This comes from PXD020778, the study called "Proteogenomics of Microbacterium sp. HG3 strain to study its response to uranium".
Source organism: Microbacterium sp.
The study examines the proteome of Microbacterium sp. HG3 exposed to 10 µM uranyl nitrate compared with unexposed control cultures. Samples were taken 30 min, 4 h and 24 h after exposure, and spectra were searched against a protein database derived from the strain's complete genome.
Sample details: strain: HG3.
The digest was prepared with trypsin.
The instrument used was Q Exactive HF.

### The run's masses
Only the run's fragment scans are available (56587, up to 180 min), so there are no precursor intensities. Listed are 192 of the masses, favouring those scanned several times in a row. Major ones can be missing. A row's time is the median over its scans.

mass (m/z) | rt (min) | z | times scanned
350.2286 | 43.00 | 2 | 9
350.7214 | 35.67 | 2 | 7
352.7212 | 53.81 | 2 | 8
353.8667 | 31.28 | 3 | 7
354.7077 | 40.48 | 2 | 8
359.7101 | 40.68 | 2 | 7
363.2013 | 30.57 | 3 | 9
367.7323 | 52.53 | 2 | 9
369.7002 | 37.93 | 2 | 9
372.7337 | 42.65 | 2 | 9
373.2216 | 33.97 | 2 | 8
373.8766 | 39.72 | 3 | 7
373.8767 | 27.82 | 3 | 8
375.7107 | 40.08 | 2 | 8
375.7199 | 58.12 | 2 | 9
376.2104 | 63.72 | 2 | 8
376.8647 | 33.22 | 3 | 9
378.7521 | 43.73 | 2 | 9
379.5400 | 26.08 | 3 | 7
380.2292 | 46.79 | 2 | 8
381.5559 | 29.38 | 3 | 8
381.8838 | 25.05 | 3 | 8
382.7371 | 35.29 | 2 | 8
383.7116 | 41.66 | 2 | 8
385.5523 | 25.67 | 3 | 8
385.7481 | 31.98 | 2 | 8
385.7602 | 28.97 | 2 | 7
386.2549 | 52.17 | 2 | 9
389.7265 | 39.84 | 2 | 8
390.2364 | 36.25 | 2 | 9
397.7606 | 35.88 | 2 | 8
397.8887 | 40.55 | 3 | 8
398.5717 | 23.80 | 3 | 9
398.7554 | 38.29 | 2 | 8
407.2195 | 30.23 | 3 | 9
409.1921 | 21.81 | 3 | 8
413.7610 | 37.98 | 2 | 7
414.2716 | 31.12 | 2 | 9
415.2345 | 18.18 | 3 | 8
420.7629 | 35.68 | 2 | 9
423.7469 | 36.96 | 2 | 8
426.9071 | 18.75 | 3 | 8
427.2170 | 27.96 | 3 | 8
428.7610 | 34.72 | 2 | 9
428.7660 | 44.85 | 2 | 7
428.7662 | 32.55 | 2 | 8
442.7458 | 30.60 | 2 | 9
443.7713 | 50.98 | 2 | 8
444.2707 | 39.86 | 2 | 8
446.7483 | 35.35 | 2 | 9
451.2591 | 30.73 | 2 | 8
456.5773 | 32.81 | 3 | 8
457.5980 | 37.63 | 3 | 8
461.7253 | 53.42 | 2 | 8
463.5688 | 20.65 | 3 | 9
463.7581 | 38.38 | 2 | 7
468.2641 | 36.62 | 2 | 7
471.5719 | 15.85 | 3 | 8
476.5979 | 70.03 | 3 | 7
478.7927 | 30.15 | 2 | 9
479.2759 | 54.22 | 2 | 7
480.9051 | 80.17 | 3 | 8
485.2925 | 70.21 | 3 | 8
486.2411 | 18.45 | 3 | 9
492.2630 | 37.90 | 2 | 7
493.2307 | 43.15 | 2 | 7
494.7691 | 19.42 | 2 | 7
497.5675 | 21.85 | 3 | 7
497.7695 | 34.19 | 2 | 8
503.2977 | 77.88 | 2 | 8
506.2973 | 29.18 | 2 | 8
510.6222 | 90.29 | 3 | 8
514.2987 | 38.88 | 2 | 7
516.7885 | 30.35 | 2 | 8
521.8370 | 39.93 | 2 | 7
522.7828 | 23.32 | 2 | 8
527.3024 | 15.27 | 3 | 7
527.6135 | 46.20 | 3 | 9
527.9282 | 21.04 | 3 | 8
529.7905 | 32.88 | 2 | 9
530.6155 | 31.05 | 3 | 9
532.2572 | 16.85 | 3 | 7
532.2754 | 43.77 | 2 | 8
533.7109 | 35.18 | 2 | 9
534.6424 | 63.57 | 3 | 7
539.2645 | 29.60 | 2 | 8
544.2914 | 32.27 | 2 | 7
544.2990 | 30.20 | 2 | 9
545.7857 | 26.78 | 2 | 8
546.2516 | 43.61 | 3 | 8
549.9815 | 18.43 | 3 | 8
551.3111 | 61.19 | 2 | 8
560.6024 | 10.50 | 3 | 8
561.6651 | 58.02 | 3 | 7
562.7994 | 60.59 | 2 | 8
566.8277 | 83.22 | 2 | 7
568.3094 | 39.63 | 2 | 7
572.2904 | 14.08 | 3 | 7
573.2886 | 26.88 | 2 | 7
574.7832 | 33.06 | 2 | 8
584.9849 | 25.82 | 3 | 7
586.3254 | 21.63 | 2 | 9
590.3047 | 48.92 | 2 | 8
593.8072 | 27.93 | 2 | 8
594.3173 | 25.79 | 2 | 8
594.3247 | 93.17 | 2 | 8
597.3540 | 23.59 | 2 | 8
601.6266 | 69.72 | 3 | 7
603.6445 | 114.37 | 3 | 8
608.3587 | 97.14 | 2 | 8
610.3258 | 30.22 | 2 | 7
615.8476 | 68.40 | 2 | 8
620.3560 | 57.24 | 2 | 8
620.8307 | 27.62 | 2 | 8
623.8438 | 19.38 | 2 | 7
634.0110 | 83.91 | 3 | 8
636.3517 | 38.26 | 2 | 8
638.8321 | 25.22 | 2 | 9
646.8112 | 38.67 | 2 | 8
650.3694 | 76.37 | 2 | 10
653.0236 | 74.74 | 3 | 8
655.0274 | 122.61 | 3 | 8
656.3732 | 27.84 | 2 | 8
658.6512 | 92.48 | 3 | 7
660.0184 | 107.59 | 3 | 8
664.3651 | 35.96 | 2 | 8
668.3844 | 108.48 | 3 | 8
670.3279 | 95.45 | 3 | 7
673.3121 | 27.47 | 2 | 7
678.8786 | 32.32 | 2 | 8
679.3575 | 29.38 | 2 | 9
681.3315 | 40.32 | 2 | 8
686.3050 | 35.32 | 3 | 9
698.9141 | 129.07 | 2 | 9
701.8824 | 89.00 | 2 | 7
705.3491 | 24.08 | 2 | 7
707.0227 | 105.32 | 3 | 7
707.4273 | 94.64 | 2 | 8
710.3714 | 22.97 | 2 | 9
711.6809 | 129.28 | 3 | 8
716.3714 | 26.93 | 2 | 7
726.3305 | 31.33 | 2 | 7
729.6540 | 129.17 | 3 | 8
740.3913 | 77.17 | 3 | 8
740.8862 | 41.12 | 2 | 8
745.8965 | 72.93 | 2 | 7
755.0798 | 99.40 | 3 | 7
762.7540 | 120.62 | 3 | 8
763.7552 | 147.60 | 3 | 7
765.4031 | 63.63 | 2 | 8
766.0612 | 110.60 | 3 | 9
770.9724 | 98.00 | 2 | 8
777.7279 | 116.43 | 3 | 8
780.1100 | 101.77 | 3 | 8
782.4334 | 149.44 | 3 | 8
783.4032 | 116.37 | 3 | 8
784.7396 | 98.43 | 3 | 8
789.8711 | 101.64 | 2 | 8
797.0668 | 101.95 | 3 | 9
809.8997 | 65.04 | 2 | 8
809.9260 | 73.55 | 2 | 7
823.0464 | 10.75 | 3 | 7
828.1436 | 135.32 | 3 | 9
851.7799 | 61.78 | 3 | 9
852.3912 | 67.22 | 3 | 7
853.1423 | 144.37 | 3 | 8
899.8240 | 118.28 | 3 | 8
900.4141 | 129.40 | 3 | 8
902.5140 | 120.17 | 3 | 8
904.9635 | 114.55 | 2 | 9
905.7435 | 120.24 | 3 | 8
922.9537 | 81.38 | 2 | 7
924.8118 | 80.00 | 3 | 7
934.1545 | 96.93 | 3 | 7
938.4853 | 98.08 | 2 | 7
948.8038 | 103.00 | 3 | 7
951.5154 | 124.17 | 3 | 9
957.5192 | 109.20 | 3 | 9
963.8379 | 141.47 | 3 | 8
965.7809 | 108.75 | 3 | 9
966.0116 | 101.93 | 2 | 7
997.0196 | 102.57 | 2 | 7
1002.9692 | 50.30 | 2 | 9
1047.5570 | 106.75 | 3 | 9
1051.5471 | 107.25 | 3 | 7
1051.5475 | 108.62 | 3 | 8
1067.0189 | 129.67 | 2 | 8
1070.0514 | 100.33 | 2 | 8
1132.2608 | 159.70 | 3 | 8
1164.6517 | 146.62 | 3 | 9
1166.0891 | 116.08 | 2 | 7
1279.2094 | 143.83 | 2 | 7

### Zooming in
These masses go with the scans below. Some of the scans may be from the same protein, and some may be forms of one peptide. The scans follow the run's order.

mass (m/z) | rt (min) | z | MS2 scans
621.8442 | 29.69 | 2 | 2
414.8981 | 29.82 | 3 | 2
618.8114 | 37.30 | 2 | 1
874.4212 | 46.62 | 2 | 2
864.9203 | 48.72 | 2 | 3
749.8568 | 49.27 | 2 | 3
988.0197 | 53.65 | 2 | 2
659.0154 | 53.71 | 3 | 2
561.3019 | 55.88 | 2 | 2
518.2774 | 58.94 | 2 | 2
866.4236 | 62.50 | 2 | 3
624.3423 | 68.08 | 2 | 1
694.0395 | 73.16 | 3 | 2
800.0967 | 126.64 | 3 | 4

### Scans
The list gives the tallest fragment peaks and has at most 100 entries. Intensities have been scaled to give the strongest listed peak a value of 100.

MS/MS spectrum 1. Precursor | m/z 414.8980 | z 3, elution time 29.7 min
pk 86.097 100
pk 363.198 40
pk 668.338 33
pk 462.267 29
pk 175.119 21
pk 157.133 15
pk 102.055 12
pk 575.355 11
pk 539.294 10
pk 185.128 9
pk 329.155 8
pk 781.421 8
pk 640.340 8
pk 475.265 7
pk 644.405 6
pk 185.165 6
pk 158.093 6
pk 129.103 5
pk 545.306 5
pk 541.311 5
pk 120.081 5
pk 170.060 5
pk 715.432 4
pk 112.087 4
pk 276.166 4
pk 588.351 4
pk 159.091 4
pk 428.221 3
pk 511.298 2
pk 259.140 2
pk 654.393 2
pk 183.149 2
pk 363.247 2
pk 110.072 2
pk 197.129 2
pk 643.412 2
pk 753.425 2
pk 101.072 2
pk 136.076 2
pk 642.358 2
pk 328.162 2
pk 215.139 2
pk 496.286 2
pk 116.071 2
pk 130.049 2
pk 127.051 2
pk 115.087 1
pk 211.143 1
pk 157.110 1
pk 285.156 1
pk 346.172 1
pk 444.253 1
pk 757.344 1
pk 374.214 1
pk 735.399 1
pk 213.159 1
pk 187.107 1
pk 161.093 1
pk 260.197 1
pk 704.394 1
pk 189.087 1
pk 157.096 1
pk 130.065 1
Marked peaks: 86.10: imm. L/I | 102.06: imm. E | 112.09: imm. R-NH3 | 157.11: y1-H2O | 158.09: y1-NH3 | 161.09: int. ST-CO | 175.12: y1 | 183.15: int. PL-CO | 185.17: int. IV-CO | 187.11: int. VS | 189.09: int. ST | 211.14: int. PL | 213.16: int. IV | 259.14: y2-NH3 | 276.17: y2 | 329.16: b3 | 346.17: y3-NH3 | 363.20: y3 | 444.25: y4-H2O | 462.27: y4 | 496.29: int. RPLE | 511.30: a5 | 539.29: b5 | 575.36: y5 | 640.34: a6 | 668.34: b6 | 704.39: y6 | 753.43: a7 | 781.42: b7
Putative IDs:
1. GDRPLEIVSTR 99%
Source protein: Valine--tRNA ligase (valS, A0A4Y4B7A4, Microbacterium maritypicum)
Looks chimeric with: ARAELLITQAR, 3+, precursor 414.58. Ions: 374.21: y3 | 475.27: y4 | 541.31: b5 | 654.39: b6

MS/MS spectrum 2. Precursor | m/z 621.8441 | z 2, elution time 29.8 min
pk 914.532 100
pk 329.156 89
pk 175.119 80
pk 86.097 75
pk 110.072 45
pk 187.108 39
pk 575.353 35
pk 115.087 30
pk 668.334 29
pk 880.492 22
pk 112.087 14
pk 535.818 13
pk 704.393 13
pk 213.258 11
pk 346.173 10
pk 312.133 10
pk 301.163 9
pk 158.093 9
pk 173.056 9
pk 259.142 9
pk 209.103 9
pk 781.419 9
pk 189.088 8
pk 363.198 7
The same neutral mass as scan 1, in a different charge state and at about the same time. Shared peaks include scan 1's b3, b6, b7, y1, y3, y5 and y6.
Marked peaks: 86.10: imm. L/I | 112.09: imm. R-NH3 | 158.09: y1-NH3 | 173.06: b2 | 175.12: y1 | 187.11: int. VS | 189.09: int. ST | 259.14: y2-NH3 | 301.16: a3 | 312.13: b3-NH3 | 329.16: b3 | 346.17: y3-NH3 | 363.20: y3 | 535.82: y9(2+) | 575.35: y5 | 668.33: b6 | 704.39: y6 | 781.42: b7 | 880.49: b8 | 914.53: y8
Putative IDs:
1. GDRPLEIVSTR 99%
Source protein: Valine--tRNA ligase (valS, A0A4Y4B7A4, Microbacterium maritypicum)

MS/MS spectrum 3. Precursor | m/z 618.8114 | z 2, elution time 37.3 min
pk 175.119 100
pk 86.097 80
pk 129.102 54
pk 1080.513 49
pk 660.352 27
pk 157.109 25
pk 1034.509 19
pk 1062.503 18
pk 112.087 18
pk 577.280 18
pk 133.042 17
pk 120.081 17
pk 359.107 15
Marked peaks: 86.10: imm. L/I | 112.09: imm. R-NH3 | 120.08: imm. F | 133.04: imm. C(cam) | 157.11: y1-H2O | 175.12: y1 | 577.28: y4 | 660.35: b5 | 1034.51: a8 | 1062.50: b8 | 1080.51: y8
Putative IDs:
1. RNFIELC[Carbamidomethyl]ER 90%
Source protein: Valine--tRNA ligase (valS, A0A4Y4B7A4, Microbacterium maritypicum)

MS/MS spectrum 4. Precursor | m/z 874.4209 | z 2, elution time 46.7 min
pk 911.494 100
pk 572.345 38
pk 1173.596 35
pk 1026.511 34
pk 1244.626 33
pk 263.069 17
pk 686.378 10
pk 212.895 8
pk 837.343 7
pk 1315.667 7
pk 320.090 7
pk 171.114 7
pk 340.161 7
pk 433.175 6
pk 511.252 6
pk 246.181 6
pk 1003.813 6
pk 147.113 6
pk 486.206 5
Marked peaks: 147.11: y1 | 171.11: b2 | 246.18: y2 | 263.07: int. M[Oxidation]D | 320.09: int. GM[Oxidation]D | 340.16: int. PQN | 433.18: b4 | 486.21: b5-H2O | 511.25: b6-CH4SO | 572.35: y5 | 686.38: y6 | 837.34: b8 | 911.49: y8 | 1026.51: y9 | 1173.60: y10 | 1244.63: y11 | 1315.67: y12
Putative IDs:
1. LGM[Oxidation]DAAFDPQNPTQVK 99%
Source protein: Valine--tRNA ligase (valS, A0A4Y4B7A4, Microbacterium maritypicum)

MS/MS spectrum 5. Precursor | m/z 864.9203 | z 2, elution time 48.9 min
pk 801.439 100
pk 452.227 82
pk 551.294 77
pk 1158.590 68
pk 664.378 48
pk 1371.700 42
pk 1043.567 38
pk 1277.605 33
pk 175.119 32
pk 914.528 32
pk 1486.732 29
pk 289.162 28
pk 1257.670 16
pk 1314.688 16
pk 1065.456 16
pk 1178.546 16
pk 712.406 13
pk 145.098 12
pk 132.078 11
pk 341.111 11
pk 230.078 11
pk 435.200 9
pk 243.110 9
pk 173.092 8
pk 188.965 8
Marked peaks: 175.12: y1 | 230.08: int. DGG | 243.11: b3 | 289.16: y2 | 341.11: b4-NH3 | 435.20: y3-NH3 | 452.23: y3 | 551.29: y4 | 664.38: y5 | 801.44: y6 | 914.53: y7 | 1043.57: y8 | 1065.46: b11 | 1158.59: y9 | 1178.55: b12 | 1257.67: y10 | 1277.61: b13 | 1314.69: y11 | 1371.70: y12 | 1486.73: y13
Putative IDs:
1. GGQDGGVDEIHLVYNR 99%
Source protein: F0F1 ATP synthase subunit gamma (NMQ05_10725, A0ACD4B256, Microbacterium maritypicum)

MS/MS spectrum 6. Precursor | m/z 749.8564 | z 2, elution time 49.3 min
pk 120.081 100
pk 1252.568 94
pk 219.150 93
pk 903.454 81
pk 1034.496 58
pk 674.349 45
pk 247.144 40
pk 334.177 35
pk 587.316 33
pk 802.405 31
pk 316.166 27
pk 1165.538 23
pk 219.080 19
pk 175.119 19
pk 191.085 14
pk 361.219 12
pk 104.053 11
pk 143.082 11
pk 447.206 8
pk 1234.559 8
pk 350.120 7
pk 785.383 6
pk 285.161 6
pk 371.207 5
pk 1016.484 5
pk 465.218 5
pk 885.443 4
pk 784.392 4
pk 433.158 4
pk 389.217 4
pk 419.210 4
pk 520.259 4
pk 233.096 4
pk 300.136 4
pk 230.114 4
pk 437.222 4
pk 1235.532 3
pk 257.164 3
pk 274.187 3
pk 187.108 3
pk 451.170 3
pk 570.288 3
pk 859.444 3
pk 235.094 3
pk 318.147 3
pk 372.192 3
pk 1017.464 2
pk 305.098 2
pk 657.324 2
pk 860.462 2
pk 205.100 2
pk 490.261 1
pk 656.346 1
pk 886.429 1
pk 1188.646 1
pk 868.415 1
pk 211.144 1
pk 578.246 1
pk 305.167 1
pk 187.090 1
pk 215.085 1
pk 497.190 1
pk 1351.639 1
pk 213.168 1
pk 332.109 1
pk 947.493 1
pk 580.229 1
Marked peaks: 104.05: imm. M | 120.08: imm. F | 175.12: y1 | 187.11: int. VS | 191.09: int. SM-CO | 205.10: int. MT-CO | 215.09: int. MT-H2O | 219.08: int. SM | 219.15: a2 | 230.11: int. TQ | 233.10: int. MT | 247.14: b2 | 257.16: y2-NH3 | 274.19: y2 | 300.14: int. VSM-H2O | 316.17: b3-H2O | 318.15: int. VSM | 332.11: int. SMM-H2O | 334.18: b3 | 350.12: int. SMM | 361.22: y3 | 437.22: a4 | 447.21: b4-H2O | 451.17: int. SMMT | 465.22: b4 | 490.26: y4 | 570.29: y5-NH3 | 578.25: b5-H2O | 587.32: y5 | 657.32: y6-NH3 | 674.35: y6 | 784.39: y7-H2O | 785.38: y7-NH3 | 802.41: y7 | 885.44: y8-H2O | 886.43: y8-NH3 | 903.45: y8 | 1016.48: y9-H2O | 1017.46: y9-NH3 | 1034.50: y9 | 1165.54: y10 | 1234.56: y11-H2O | 1235.53: y11-NH3 | 1252.57: y11 | 1351.64: y12
Putative IDs:
1. FVSMMTQSPESVR 99%
Source protein: F0F1 ATP synthase subunit gamma (NMQ05_10725, A0ACD4B256, Microbacterium maritypicum)

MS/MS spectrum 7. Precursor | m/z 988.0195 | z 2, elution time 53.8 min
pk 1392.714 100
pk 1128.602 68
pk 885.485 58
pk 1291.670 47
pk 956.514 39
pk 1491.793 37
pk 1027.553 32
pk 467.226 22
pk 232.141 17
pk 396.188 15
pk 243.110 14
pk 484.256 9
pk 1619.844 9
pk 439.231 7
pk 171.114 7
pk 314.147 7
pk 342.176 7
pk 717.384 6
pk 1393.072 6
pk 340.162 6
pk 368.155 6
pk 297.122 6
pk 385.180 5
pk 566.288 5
Marked peaks: 171.11: b2 | 232.14: y2 | 243.11: int. ANG | 314.15: int. AANG | 342.18: int. NGAV | 396.19: b5-NH3 | 467.23: b6-NH3 | 484.26: b6 | 566.29: b7-NH3 | 717.38: y7 | 885.49: y9 | 956.51: y10 | 1027.55: y11 | 1128.60: y12 | 1291.67: y13 | 1392.71: y14 | 1491.79: y15 | 1619.84: y17
Putative IDs:
1. VAANGAVTYTAAPAALTAEGR 99%

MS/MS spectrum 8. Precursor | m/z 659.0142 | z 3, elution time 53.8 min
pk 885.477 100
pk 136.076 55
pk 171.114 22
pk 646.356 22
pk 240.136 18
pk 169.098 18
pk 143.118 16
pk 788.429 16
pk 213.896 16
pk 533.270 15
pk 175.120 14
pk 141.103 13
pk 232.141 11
Same neutral mass as scan 7, at another charge and at about the same time. Recurring here: that scan's b2, y2 and y9.
Marked peaks: 136.08: imm. Y | 141.10: int. AP-CO | 143.12: a2 | 169.10: int. AP | 171.11: b2 | 175.12: y1 | 232.14: y2 | 240.14: int. AAP | 533.27: y5 | 646.36: y6 | 788.43: y8 | 885.48: y9
Putative IDs:
1. VAANGAVTYTAAPAALTAEGR 90%

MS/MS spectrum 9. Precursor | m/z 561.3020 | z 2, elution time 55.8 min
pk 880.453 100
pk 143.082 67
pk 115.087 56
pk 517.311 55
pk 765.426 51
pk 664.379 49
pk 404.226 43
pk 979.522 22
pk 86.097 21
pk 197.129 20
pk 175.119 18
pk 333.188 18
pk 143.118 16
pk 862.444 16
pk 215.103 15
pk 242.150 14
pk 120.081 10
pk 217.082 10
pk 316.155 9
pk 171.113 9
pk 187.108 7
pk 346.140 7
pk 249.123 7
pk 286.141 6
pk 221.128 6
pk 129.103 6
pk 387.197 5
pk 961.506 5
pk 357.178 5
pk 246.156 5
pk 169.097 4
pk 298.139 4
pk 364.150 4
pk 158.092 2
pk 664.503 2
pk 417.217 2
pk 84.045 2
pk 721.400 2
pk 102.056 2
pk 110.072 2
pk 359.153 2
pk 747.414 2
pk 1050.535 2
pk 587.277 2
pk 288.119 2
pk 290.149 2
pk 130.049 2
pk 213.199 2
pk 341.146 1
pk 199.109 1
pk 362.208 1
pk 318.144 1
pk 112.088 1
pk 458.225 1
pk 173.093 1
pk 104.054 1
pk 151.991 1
Marked peaks: 86.10: imm. L/I | 112.09: imm. R-NH3 | 115.09: a2 | 120.08: imm. F | 143.08: b2 | 143.12: int. AV-CO | 158.09: y1-NH3 | 171.11: int. AV | 175.12: y1 | 187.11: int. VD-CO | 215.10: int. VD | 217.08: int. DT | 221.13: int. TF-CO | 242.15: b3 | 246.16: y2 | 249.12: int. TF | 286.14: int. AVD | 333.19: y3 | 346.14: int. DTF-H2O | 357.18: b4 | 362.21: int. TFL | 364.15: int. DTF | 387.20: y4-NH3 | 404.23: y4 | 458.23: b5 | 517.31: y5 | 664.38: y6 | 747.41: y7-H2O | 765.43: y7 | 862.44: y8-H2O | 880.45: y8 | 961.51: y9-H2O | 979.52: y9
Putative IDs:
1. AAVDTFLASAR 99%

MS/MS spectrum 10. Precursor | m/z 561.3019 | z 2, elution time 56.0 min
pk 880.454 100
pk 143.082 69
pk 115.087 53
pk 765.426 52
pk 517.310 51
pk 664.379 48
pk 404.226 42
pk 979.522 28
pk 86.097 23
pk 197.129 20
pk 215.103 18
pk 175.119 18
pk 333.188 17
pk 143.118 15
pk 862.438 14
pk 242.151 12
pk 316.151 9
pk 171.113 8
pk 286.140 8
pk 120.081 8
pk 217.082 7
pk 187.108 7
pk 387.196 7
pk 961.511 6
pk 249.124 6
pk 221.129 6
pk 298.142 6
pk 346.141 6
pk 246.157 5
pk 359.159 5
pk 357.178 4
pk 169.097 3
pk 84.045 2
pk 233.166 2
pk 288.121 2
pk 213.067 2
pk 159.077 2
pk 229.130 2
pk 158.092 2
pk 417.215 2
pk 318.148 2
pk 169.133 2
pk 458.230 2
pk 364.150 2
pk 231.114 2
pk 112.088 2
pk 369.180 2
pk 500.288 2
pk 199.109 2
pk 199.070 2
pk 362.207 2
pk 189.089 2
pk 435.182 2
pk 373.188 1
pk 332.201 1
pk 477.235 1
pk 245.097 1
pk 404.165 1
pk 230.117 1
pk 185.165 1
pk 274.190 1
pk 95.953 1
The same precursor as scan 9 and at about the same time. The peaks in common include scan 9's y2, y3, y4, y5, y6, y7, y8 and y9.
Marked peaks: 86.10: imm. L/I | 112.09: imm. R-NH3 | 115.09: a2 | 120.08: imm. F | 143.08: b2 | 143.12: int. AV-CO | 158.09: y1-NH3 | 159.08: int. AS | 171.11: int. AV | 175.12: y1 | 187.11: int. VD-CO | 189.09: int. DT-CO | 199.07: int. DT-H2O | 215.10: int. VD | 217.08: int. DT | 221.13: int. TF-CO | 229.13: y2-NH3 | 231.11: int. TF-H2O | 242.15: b3 | 246.16: y2 | 249.12: int. TF | 286.14: int. AVD | 298.14: int. VDT-H2O | 316.15: int. VDT | 333.19: y3 | 346.14: int. DTF-H2O | 357.18: b4 | 362.21: int. TFL | 364.15: int. DTF | 387.20: y4-NH3 | 404.23: y4 | 458.23: b5 | 477.24: int. DTFL | 500.29: y5-NH3 | 517.31: y5 | 664.38: y6 | 765.43: y7 | 862.44: y8-H2O | 880.45: y8 | 961.51: y9-H2O | 979.52: y9
Putative IDs:
1. AAVDTFLASAR 99%

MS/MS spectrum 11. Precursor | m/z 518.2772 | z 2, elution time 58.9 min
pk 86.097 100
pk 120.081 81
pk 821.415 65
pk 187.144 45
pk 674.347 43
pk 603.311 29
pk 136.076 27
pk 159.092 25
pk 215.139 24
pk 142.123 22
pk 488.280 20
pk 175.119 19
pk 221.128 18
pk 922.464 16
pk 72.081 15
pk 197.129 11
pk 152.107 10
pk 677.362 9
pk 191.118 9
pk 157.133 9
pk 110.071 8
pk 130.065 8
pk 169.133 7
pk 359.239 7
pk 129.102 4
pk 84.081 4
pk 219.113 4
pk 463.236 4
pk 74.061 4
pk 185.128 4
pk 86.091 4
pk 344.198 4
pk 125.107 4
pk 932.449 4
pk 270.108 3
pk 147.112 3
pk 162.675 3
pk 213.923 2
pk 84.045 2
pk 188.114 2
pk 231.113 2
Marked peaks: 74.06: imm. T | 84.05: imm. E-H2O | 86.10: imm. L/I | 120.08: imm. F | 157.13: int. LA-CO | 175.12: y1 | 185.13: int. LA | 187.14: a2 | 191.12: int. FA-CO | 197.13: b2-H2O | 215.14: b2 | 219.11: int. FA | 344.20: b3-H2O | 359.24: y3 | 488.28: y4 | 603.31: y5 | 674.35: y6 | 821.42: y7 | 922.46: y8
Putative IDs:
1. LTFADELAR 99%

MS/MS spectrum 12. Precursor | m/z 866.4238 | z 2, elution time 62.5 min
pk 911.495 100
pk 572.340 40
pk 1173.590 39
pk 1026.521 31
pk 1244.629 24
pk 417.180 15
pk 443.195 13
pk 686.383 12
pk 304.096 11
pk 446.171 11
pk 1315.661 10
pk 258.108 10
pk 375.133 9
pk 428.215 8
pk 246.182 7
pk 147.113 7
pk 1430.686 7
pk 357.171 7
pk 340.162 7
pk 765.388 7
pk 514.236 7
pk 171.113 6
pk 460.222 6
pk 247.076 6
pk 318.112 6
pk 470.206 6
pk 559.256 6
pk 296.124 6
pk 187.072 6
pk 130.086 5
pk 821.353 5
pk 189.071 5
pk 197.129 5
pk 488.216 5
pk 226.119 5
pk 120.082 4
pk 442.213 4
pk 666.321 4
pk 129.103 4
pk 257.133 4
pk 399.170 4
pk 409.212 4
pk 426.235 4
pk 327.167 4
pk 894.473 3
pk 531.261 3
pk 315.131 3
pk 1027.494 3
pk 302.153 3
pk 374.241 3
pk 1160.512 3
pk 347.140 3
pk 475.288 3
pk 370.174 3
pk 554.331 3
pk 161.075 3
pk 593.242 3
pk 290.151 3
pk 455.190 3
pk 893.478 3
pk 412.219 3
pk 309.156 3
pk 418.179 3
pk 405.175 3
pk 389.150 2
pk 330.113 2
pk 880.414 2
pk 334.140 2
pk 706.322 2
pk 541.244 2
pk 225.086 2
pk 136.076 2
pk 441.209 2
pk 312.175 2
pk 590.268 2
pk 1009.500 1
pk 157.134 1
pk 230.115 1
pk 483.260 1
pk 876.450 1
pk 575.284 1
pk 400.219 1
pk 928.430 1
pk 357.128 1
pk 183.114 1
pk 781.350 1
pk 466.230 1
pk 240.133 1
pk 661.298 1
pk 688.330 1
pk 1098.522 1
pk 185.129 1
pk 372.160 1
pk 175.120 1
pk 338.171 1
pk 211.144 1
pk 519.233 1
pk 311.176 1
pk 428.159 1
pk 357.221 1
Relative to scan 4, the neutral mass is about 15.99 Da lighter. Recurring here: scan 4's y2, y5, y6, y8, y9, y10, y11 and y12. Shifted by that mass: scan 4's b4 to 417.18, b8 to 821.35.
Marked peaks: 120.08: imm. F | 129.10: y1-H2O | 130.09: y1-NH3 | 147.11: y1 | 161.08: int. GM-CO | 171.11: b2 | 187.07: int. DA | 189.07: int. GM | 226.12: int. PQ | 230.12: int. TQ | 246.18: y2 | 247.08: int. MD | 258.11: int. DAA | 290.15: int. AAF | 302.15: b3 | 304.10: int. GMD | 309.16: int. PTQ-H2O | 318.11: int. MDA | 327.17: int. PTQ | 334.14: int. AFD | 340.16: int. PQN | 374.24: y3 | 375.13: int. GMDA | 389.15: int. MDAA | 399.17: b4-H2O | 405.18: int. DAAF | 417.18: b4 | 426.24: int. PTQV | 441.21: int. QNPT | 455.19: int. DPQN | 460.22: a5 | 470.21: b5-H2O | 475.29: y4 | 488.22: b5 | 531.26: a6 | 541.24: b6-H2O | 554.33: y5-H2O | 559.26: b6 | 572.34: y5 | 666.32: int. PQNPTQ | 686.38: y6 | 706.32: b7 | 821.35: b8 | 893.48: y8-H2O | 894.47: y8-NH3 | 911.50: y8 | 1009.50: y9-NH3 | 1026.52: y9 | 1160.51: b11 | 1173.59: y10 | 1244.63: y11 | 1315.66: y12 | 1430.69: y13
Putative IDs:
1. LGMDAAFDPQNPTQVK 99%
Source protein: Valine--tRNA ligase (valS, A0A4Y4B7A4, Microbacterium maritypicum)

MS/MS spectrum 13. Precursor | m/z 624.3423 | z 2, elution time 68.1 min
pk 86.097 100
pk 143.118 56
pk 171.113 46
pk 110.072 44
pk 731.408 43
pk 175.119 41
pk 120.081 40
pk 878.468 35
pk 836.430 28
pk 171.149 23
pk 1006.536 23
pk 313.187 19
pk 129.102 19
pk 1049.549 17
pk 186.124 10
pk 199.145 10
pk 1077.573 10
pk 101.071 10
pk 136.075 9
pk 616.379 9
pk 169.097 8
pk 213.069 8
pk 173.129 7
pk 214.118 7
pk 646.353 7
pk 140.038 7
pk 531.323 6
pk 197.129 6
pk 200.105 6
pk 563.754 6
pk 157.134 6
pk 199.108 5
Marked peaks: 86.10: imm. L/I | 101.07: imm. Q | 120.08: imm. F | 143.12: a2 | 171.11: b2 | 175.12: y1 | 200.11: int. AGA | 313.19: int. LAGA | 616.38: y5 | 731.41: y6 | 878.47: y7 | 1006.54: y9 | 1077.57: y10
Putative IDs:
1. GLAGAFN[Deamidated]SQILR 95%
2. GLAGAFNSQ[Deamidated]ILR 5%
Source protein: F0F1 ATP synthase subunit gamma (NMQ05_10725, A0ACD4B256, Microbacterium maritypicum)

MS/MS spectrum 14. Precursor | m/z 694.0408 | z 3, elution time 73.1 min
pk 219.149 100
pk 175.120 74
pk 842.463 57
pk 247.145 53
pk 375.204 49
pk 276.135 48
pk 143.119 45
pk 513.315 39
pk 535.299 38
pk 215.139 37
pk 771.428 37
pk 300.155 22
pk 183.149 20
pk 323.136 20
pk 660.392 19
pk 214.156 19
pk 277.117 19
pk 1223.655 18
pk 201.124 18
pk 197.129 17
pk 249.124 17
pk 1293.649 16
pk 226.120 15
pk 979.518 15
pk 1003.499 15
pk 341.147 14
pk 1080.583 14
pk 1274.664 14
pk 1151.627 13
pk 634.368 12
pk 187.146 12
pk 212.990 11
Marked peaks: 175.12: y1 | 219.15: a2 | 247.15: b2 | 276.14: int. FQ | 300.16: int. DIA | 375.20: b3 | 535.30: y5 | 634.37: y6 | 771.43: y7 | 842.46: y8 | 979.52: y9 | 1080.58: y10 | 1151.63: y11
Putative IDs:
1. VFQIDIAAAATHAHVGGFVR 99%

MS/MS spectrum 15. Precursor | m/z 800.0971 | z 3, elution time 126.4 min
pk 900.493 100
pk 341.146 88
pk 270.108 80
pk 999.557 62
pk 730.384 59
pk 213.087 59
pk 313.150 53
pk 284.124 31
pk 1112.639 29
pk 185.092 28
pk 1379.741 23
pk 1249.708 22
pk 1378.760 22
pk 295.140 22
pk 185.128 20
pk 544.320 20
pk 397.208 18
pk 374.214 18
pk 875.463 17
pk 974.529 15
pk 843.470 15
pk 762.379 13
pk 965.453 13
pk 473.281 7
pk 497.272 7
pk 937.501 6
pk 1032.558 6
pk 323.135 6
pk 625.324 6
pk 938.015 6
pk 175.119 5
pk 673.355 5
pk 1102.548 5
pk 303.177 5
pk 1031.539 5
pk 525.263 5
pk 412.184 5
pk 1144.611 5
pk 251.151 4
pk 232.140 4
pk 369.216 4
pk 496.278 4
Marked peaks: 175.12: y1 | 185.09: int. PD-CO | 185.13: b2 | 213.09: int. PD | 232.14: y2 | 251.15: int. HL | 270.11: int. PDG | 284.12: int. PAD | 303.18: y3 | 341.15: int. PDGA | 369.22: a4 | 374.21: y4 | 397.21: b4 | 473.28: y5 | 496.28: int. PADLV | 497.27: a6 | 525.26: b6 | 544.32: y6 | 730.38: y8 | 843.47: y9 | 900.49: y10 | 937.50: y19(2+) | 999.56: y11 | 1112.64: y12 | 1249.71: y13
Putative IDs:
1. ALPDGAPADLVEHLVGIGEAVAAGR 99%

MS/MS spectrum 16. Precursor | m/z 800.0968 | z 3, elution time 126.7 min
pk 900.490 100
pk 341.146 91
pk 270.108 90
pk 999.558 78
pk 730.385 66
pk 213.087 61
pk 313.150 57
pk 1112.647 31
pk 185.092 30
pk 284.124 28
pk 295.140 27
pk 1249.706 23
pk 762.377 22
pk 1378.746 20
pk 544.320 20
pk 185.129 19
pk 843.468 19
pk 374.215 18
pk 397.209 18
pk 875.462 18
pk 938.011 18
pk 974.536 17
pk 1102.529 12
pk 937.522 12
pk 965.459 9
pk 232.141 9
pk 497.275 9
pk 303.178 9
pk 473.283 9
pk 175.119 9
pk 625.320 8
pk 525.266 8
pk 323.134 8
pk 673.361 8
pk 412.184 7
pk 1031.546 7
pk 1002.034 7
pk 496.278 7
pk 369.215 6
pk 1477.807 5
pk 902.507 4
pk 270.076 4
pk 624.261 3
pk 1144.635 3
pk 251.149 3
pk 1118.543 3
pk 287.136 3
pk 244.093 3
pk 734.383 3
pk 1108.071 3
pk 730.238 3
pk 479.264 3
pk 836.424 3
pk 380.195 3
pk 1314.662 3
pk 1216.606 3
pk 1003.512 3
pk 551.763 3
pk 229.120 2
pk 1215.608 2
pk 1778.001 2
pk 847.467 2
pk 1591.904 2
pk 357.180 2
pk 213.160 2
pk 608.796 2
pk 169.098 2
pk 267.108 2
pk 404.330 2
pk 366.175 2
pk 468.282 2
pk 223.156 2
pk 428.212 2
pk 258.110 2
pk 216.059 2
Same precursor as scan 15 and at about the same time. Shared peaks include that scan's y5, y6, y8, y9, y10, y11, y12 and y13.
Marked peaks: 169.10: int. AP | 175.12: y1 | 185.09: int. PD-CO | 185.13: b2 | 213.09: int. PD | 213.16: int. LV | 223.16: int. HL-CO | 229.12: int. DL | 232.14: y2 | 244.09: int. DGA | 251.15: int. HL | 258.11: int. GEA | 267.11: int. EH | 270.11: int. PDG | 284.12: int. PAD | 303.18: y3 | 341.15: int. PDGA | 357.18: y8-NH3(2+) | 366.18: int. VEH | 369.22: a4 | 374.22: y4 | 380.20: int. EHL | 397.21: b4 | 473.28: y5 | 479.26: int. LVEH | 496.28: int. PADLV | 497.28: a6 | 525.27: b6 | 544.32: y6 | 625.32: int. PADLVE | 673.36: y7 | 730.39: y8 | 843.47: y9 | 900.49: y10 | 999.56: y11 | 1112.65: y12 | 1249.71: y13 | 1378.75: y14 | 1477.81: y15
Putative IDs:
1. ALPDGAPADLVEHLVGIGEAVAAGR 99%

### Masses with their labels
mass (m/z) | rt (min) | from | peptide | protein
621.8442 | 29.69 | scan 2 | GDRPLEIVSTR | valS
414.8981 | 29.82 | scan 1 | GDRPLEIVSTR | valS
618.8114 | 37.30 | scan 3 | RNFIELC[Carbamidomethyl]ER | valS
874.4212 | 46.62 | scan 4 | LGM[Oxidation]DAAFDPQNPTQVK | valS
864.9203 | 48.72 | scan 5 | GGQDGGVDEIHLVYNR | F0F1 ATP synthase subunit gamma (A0ACD4B256)
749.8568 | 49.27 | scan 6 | FVSMMTQSPESVR | F0F1 ATP synthase subunit gamma (A0ACD4B256)
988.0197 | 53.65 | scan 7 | VAANGAVTYTAAPAALTAEGR | -
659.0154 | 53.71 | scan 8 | VAANGAVTYTAAPAALTAEGR | -
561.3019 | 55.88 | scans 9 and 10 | AAVDTFLASAR | -
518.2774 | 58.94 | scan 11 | LTFADELAR | -
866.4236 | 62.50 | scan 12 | LGMDAAFDPQNPTQVK | valS
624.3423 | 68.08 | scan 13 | GLAGAFN[Deamidated]SQILR (site uncertain) | F0F1 ATP synthase subunit gamma (A0ACD4B256)
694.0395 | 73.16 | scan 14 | VFQIDIAAAATHAHVGGFVR | -
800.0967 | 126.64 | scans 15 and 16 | ALPDGAPADLVEHLVGIGEAVAAGR | -

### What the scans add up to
- Scans 1, 2, 3, 4 and 12: 3 peptides of Valine--tRNA ligase (valS, A0A4Y4B7A4, Microbacterium maritypicum). These scans cover residues 146-154, 404-414 and 634-649 of its 871 residues.
- Scans 5, 6 and 13: 3 peptides of F0F1 ATP synthase subunit gamma (NMQ05_10725, A0ACD4B256, Microbacterium maritypicum). These scans cover residues 87-98 and 164-192 of its 298 residues.